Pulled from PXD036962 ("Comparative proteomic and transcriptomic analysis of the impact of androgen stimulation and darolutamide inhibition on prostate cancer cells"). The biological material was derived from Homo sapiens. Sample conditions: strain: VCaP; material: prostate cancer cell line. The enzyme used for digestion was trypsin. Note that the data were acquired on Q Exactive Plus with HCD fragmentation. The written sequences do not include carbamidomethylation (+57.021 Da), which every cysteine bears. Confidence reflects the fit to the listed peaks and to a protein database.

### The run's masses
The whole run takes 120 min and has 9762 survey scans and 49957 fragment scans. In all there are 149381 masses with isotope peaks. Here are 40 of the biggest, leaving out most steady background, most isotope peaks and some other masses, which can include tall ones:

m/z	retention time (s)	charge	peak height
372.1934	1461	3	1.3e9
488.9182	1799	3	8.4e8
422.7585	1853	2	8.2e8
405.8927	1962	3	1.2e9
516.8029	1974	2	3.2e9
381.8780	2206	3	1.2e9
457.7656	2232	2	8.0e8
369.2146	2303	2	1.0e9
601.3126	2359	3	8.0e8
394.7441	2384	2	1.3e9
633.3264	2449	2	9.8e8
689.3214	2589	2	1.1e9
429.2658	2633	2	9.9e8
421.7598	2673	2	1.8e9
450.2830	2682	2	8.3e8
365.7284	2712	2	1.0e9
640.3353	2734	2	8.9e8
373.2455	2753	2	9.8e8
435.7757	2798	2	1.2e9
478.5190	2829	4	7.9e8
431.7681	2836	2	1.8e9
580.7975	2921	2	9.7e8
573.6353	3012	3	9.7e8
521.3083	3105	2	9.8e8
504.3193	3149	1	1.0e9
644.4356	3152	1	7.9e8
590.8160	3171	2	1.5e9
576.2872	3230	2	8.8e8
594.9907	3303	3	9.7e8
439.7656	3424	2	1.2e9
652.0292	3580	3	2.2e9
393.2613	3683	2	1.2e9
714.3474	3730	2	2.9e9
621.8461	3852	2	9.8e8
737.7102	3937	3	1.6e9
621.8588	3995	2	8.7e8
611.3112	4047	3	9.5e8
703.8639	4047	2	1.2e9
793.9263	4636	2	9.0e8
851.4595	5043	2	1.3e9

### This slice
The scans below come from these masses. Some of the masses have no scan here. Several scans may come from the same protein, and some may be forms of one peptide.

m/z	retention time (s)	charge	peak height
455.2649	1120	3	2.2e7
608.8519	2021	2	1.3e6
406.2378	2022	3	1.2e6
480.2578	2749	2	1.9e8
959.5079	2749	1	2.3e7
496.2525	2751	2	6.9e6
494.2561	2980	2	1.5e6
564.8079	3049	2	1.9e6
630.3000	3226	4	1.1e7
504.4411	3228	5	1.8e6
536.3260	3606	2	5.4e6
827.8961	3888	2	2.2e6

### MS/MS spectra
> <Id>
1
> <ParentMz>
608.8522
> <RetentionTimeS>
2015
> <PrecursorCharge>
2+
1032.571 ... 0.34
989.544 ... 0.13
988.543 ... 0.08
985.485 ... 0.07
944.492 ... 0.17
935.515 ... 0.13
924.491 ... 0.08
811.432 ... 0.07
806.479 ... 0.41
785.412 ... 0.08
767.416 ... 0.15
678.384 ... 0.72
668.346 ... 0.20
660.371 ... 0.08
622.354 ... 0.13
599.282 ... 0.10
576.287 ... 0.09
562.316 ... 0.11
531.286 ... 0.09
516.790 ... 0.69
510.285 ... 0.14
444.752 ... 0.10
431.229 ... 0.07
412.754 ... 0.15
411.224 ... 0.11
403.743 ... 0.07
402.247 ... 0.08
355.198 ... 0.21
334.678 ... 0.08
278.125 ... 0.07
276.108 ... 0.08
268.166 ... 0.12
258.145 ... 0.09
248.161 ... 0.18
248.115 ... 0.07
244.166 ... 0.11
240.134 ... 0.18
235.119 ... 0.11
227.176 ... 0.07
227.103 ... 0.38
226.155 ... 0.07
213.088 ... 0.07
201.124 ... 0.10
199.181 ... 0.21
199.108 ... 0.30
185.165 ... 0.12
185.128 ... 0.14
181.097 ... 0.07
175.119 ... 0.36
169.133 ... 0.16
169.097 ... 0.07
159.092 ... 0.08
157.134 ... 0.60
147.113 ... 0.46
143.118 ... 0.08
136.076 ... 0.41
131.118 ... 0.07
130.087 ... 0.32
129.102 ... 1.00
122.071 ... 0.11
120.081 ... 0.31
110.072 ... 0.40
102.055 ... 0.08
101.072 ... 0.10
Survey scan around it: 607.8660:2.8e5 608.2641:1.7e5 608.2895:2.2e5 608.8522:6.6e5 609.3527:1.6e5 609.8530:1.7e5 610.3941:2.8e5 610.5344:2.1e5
Interpreted peaks: 102.06 Imm-E; 129.10 y1-H2O; 130.09 y1-NH3; 136.08 Imm-Y; 147.11 y1; 157.13 a2; 185.13 b2; 248.16 y2; 268.17 int PAV; 355.20 int PEK; 403.74 b8++; 411.22 b4; 431.23 int PAVY; 516.79 y9++; 622.35 int PEKPAV; 660.37 y6-H2O; 678.38 y6; 806.48 b8; 935.52 y8; 1032.57 y9
First choice: ALPEKPAVYTK (99%)
Source protein: Kallikrein-2 (KLK2, P20151)

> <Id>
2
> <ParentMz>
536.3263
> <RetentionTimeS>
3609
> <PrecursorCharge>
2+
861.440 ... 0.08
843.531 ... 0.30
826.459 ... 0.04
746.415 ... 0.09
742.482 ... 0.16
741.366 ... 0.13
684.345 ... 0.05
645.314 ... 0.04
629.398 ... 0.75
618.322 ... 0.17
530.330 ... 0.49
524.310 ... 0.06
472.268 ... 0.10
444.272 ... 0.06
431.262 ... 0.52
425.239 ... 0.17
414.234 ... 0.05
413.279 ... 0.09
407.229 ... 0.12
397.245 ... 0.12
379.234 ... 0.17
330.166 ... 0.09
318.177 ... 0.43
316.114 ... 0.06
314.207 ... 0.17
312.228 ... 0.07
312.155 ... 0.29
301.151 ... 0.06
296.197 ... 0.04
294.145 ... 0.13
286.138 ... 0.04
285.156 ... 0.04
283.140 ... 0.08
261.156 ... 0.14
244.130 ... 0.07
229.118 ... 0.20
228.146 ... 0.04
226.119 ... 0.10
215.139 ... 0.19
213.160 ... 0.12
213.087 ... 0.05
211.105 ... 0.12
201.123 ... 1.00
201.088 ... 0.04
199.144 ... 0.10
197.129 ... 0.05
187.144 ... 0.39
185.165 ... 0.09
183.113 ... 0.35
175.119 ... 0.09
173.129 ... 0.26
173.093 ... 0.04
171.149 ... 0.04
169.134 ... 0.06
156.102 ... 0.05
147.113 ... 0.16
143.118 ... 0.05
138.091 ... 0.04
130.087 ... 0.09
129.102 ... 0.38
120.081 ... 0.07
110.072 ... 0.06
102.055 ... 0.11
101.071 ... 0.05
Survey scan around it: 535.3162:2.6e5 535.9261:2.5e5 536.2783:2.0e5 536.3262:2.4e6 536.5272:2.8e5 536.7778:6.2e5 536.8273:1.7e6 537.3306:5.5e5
Interpreted peaks: 102.06 a1; 129.10 y1-H2O; 130.09 y1-NH3; 147.11 y1; 171.15 int VV-CO; 185.17 int IV-CO; 187.14 int TI-CO; 197.13 int TI-H2O; 199.14 int VV; 201.12 a2; 211.11 b2-H2O; 213.16 int IV; 215.14 int TI; 229.12 b2; 244.13 y2-NH3; 261.16 y2; 285.16 int LGN; 296.20 int VTI-H2O; 301.15 y3-NH3; 312.16 b3-H2O; 312.23 int IVV; 314.21 int VTI; 318.18 y3; 330.17 b3; 413.28 int VTIV; 414.23 y4-NH3; 425.24 b4-H2O; 431.26 y4; 524.31 b5-H2O; 530.33 y5; 629.40 y6; 742.48 y7; 843.53 y8
First choice: EVTIVVLGNK (99%)
Source protein: NF-kappa-B inhibitor-interacting Ras-like protein 2 (NKIRAS2, Q9NYR9)
Probably mixed in: ARPFPDGLAEDIDKGEVSAR, charge 4, m/z 536.53; its peaks: 175.12 y1; 228.15 b2; 472.27 b4; 618.32 y6; 684.35 b6; 741.37 b7; 746.42 y7; 861.44 y8

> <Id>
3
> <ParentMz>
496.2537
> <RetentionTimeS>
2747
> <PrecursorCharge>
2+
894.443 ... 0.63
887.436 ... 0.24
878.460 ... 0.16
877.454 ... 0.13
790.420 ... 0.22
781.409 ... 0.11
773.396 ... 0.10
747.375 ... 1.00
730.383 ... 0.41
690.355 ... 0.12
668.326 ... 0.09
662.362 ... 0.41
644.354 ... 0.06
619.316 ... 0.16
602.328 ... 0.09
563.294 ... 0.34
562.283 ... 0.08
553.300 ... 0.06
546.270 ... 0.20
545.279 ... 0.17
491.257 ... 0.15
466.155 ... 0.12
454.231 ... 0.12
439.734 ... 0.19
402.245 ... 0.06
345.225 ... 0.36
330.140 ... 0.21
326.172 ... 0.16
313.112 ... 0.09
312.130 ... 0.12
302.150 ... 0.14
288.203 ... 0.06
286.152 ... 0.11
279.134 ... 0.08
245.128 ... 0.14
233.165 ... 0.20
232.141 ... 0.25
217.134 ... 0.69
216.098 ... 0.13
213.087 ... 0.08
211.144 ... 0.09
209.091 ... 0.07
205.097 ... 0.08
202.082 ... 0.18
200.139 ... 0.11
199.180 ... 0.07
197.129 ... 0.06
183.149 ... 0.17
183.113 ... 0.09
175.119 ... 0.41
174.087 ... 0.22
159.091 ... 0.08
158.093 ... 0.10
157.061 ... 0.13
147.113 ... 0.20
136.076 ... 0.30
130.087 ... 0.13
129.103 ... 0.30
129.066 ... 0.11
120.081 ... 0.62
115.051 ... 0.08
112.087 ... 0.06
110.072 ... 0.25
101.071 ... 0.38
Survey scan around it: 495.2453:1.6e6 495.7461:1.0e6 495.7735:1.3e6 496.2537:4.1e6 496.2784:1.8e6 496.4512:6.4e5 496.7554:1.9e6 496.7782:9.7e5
Interpreted peaks: 101.07 Imm-Q; 112.09 Imm-R-NH3; 158.09 y1-NH3; 159.09 Imm-W; 174.09 a2; 175.12 y1; 202.08 b2; 232.14 y2; 312.13 b3-H2O; 313.11 b3-NH3; 330.14 b3; 345.23 y3; 545.28 y4-H2O; 546.27 y4-NH3; 563.29 y4; 662.36 y5; 773.40 y6-NH3; 790.42 y6; 877.45 y7
First choice: NSQVW[+31.9898]LGR (90%)
Source protein: Kallikrein-2 (KLK2, P20151)

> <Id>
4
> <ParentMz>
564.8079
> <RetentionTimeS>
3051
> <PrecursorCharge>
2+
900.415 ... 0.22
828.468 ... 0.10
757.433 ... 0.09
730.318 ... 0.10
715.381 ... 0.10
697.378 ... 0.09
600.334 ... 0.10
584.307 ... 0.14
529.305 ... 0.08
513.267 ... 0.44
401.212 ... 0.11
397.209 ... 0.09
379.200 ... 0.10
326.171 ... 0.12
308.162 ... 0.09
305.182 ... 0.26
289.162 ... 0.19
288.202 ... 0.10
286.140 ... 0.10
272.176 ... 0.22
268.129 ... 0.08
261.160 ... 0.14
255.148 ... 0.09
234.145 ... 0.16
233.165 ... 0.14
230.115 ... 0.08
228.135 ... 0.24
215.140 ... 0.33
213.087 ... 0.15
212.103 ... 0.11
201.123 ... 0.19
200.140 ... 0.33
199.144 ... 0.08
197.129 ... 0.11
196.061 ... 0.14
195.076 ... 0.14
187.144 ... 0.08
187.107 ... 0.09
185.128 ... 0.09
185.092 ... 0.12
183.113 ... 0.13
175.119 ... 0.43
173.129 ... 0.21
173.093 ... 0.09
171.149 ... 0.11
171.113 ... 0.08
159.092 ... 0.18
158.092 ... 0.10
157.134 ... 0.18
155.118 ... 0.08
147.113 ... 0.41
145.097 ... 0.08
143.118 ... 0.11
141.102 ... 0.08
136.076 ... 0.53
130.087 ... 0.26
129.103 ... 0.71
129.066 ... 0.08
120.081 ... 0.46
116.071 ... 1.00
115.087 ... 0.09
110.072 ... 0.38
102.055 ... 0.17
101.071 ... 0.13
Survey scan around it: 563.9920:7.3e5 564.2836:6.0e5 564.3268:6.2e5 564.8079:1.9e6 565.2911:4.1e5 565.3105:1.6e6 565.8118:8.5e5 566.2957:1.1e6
Interpreted peaks: 116.07 y1; 159.09 Imm-W; 212.10 y2-H2O; 213.09 y2-NH3; 230.12 y2; 272.18 a2; 757.43 b6; 828.47 b7
First choice: WIKDTIAANP (90%)
Source protein: Kallikrein-2 (KLK2, P20151)

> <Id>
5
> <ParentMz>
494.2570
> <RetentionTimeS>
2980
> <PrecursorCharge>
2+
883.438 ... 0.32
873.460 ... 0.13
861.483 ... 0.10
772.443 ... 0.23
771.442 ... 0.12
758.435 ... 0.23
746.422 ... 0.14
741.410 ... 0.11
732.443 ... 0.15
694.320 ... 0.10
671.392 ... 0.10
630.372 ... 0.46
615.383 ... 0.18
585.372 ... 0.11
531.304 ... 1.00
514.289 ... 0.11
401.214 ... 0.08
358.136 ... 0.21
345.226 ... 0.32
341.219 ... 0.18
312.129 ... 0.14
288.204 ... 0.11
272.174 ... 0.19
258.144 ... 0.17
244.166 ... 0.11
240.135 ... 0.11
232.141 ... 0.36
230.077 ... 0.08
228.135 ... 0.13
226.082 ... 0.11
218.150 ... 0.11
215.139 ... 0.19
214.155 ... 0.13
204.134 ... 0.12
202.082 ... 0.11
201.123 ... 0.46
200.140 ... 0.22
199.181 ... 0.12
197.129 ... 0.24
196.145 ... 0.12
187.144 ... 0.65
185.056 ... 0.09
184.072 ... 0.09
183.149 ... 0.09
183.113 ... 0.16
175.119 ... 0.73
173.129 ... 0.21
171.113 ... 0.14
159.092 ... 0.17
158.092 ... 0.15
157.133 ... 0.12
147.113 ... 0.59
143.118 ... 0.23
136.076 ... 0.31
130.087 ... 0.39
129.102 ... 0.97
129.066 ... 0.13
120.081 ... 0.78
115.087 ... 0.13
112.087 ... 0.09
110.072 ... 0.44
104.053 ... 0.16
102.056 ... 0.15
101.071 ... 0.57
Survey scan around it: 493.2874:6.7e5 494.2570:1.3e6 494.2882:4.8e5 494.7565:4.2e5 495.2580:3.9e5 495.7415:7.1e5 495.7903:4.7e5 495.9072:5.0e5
Against scan 3, this peptide measures about 3.99 Da lighter. Shared peaks include scan 3's y1, y2 and y3. Moved by the same mass: that scan's y7 to 873.46.
Interpreted peaks: 101.07 Imm-Q; 112.09 Imm-R-NH3; 158.09 y1-NH3; 159.09 Imm-W; 175.12 y1; 202.08 a2; 230.08 b2; 232.14 y2; 345.23 y3; 358.14 b3; 531.30 y4; 630.37 y5; 741.41 y6-NH3; 758.44 y6; 873.46 y7
First choice: NS[+27.9949]QVWLGR (55%) or [+27.9949]-NSQVWLGR (35%)
The fragments leave the site open.
Source protein: Kallikrein-2 (KLK2, P20151)

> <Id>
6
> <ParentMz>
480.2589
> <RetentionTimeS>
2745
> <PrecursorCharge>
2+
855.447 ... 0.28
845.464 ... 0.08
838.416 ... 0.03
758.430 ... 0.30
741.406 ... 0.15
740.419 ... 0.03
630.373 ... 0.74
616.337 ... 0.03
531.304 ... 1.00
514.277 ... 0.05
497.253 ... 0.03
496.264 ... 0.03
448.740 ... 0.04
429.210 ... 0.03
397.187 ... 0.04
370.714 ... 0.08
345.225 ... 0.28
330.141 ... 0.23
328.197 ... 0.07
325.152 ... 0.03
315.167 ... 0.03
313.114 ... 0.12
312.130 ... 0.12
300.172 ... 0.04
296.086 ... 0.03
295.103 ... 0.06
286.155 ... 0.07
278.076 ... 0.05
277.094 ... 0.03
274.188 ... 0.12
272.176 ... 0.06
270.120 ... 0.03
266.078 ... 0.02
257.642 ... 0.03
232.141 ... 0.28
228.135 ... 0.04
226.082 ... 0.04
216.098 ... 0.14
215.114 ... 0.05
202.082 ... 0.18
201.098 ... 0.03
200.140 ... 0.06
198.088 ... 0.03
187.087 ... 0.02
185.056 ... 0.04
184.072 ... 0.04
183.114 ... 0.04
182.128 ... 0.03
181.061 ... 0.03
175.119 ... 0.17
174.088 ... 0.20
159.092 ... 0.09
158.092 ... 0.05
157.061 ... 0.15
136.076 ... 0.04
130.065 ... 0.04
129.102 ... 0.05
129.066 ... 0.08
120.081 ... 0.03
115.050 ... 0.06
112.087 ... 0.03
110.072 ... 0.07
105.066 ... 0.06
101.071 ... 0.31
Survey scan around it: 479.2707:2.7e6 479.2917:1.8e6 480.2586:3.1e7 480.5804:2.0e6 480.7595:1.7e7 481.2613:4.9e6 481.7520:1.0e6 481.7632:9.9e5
Compared with scan 3, this peptide measures about 31.99 Da lighter. Recurring here: that scan's b2, b3, y1, y2 and y3. Shifted by that mass: scan 3's y4 to 531.30, y5 to 630.37, y6 to 758.43, y7 to 845.46.
Interpreted peaks: 101.07 Imm-Q; 112.09 Imm-R-NH3; 158.09 y1-NH3; 159.09 Imm-W; 174.09 a2; 175.12 y1; 184.07 b2-H2O; 185.06 b2-NH3; 198.09 int SQ-H2O; 200.14 int QV-CO; 202.08 b2; 215.11 y2-NH3; 216.10 int SQ; 228.14 int QV; 232.14 y2; 257.64 y4-NH3++; 272.18 int WL-CO; 286.16 int VW; 300.17 int WL; 312.13 b3-H2O; 313.11 b3-NH3; 315.17 int SQV; 328.20 y3-NH3; 330.14 b3; 345.23 y3; 429.21 b4; 514.28 y4-NH3; 531.30 y4; 630.37 y5; 741.41 y6-NH3; 758.43 y6; 845.46 y7
First choice: NSQVWLGR (99%)
Source protein: Kallikrein-2 (KLK2, P20151)

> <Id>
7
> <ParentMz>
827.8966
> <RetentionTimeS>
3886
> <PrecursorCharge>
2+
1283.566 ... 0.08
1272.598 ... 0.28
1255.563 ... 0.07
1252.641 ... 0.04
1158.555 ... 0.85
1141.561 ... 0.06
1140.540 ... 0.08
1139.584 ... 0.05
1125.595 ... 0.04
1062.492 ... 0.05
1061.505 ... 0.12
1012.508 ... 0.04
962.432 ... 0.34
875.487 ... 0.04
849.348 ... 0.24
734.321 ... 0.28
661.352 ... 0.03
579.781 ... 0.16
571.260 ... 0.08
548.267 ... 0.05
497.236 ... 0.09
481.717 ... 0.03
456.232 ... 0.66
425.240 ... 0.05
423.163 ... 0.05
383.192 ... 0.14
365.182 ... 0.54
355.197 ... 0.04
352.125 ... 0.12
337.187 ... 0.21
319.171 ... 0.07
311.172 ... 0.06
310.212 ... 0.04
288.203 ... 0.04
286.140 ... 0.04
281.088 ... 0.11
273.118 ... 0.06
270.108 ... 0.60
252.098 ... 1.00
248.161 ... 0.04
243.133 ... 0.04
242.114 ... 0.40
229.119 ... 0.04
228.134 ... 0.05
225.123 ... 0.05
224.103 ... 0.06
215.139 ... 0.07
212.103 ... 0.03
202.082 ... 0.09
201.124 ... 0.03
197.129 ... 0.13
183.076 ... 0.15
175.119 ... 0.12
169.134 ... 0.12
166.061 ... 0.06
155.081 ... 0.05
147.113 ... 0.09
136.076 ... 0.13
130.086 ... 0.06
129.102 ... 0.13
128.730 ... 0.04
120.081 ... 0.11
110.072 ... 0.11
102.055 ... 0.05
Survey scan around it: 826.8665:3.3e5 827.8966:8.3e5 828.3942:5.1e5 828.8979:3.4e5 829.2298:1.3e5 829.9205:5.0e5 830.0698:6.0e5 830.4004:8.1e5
Interpreted peaks: 110.07 Imm-H; 136.08 Imm-Y; 155.08 a2; 169.13 int PV-CO; 175.12 y1; 183.08 b2; 197.13 int PV; 201.12 int SL; 212.10 int NP; 228.13 int LN; 229.12 int LD; 242.11 a3; 252.10 b3-H2O; 270.11 b3; 310.21 int PVL; 311.17 int NPV; 319.17 y3; 355.20 a4; 365.18 b4-H2O; 383.19 b4; 425.24 int PVLD; 456.23 y4; 481.72 y8++; 497.24 b5; 571.26 y5; 579.78 y10++; 734.32 y6; 849.35 y7; 962.43 y8; 1061.51 y9; 1140.54 y10-H2O; 1158.56 y10; 1255.56 y11-NH3; 1272.60 y11
First choice: [+27.9949]-GPSLNPVLDYDHGSR (90%)
Source protein: Matrin-3 (MATR3, P43243)

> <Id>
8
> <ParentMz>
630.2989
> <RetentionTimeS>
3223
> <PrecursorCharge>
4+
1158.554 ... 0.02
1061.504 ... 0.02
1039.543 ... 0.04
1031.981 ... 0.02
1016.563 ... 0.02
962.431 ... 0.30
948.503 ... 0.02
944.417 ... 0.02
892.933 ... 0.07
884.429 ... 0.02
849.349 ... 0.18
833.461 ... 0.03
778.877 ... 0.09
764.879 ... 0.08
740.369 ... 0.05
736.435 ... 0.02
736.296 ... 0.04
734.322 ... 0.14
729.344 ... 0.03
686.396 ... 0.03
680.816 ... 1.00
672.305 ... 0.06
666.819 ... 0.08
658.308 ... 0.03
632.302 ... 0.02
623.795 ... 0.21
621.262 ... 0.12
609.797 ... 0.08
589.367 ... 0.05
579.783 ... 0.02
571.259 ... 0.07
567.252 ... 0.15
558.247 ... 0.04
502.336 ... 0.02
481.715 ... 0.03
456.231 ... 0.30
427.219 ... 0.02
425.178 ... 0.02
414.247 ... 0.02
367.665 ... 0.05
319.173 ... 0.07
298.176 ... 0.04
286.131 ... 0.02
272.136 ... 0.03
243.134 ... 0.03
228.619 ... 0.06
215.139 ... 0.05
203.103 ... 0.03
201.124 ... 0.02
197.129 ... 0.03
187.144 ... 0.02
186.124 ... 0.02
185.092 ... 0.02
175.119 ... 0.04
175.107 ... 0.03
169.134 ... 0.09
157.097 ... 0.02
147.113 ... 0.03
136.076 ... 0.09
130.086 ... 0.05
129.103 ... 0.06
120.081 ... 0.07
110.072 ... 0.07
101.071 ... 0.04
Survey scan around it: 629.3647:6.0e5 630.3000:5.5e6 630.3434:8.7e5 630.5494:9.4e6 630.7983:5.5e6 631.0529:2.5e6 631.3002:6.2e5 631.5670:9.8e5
Relative to scan 7, the neutral mass is about 863.39 Da heavier. Shared peaks include scan 7's y5, y6, y7, y8, y8++, y9, y10 and y10++.
Interpreted peaks: 110.07 Imm-H; 120.08 Imm-F; 136.08 Imm-Y; 157.10 int PS-CO; 169.13 int PV-CO; 175.12 y1; 185.09 int PS; 197.13 int PV; 201.12 int SL; 228.62 y4++; 272.14 b2; 286.13 y5++; 298.18 int PSL; 319.17 y3; 367.67 y6++; 425.18 y7++; 456.23 y4; 481.72 y8++; 558.25 b10-H2O++; 567.25 b10++; 571.26 y5; 579.78 y10++; 621.26 b5; 623.80 b11++; 672.31 b12-NH3++; 680.82 b12++; 729.34 b13++; 734.32 y6; 736.30 b6; 778.88 b14++; 849.35 y7; 892.93 b16++; 944.42 y8-H2O; 962.43 y8; 1031.98 b18++; 1061.50 y9; 1158.55 y10
First choice: RDSFDDRGPSLNPVLDYDHGSR (99%)
Source protein: Matrin-3 (MATR3, P43243)

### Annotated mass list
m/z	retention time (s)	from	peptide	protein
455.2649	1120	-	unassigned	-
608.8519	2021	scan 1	ALPEKPAVYTK	KLK2
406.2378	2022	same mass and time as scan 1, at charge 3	ALPEKPAVYTK	KLK2
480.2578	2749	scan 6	NSQVWLGR	KLK2
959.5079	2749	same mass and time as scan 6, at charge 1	NSQVWLGR	KLK2
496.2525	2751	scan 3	NSQVW[+31.9898]LGR	KLK2
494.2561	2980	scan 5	NS[+27.9949]QVWLGR (site uncertain)	KLK2
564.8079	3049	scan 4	WIKDTIAANP	KLK2
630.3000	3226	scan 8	RDSFDDRGPSLNPVLDYDHGSR	MATR3
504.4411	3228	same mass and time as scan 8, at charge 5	RDSFDDRGPSLNPVLDYDHGSR	MATR3
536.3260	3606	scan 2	EVTIVVLGNK	NKIRAS2
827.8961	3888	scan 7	[+27.9949]-GPSLNPVLDYDHGSR	MATR3

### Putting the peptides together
- Scans 1, 3, 4, 5 and 6: 3 peptides of Kallikrein-2 (KLK2, P20151). These scans cover residues 70-77, 235-245 and 252-261 of its 261 residues.
- Scans 7 and 8: 2 peptides of Matrin-3 (MATR3, P43243). These scans cover residues 186-207 of its 847 residues.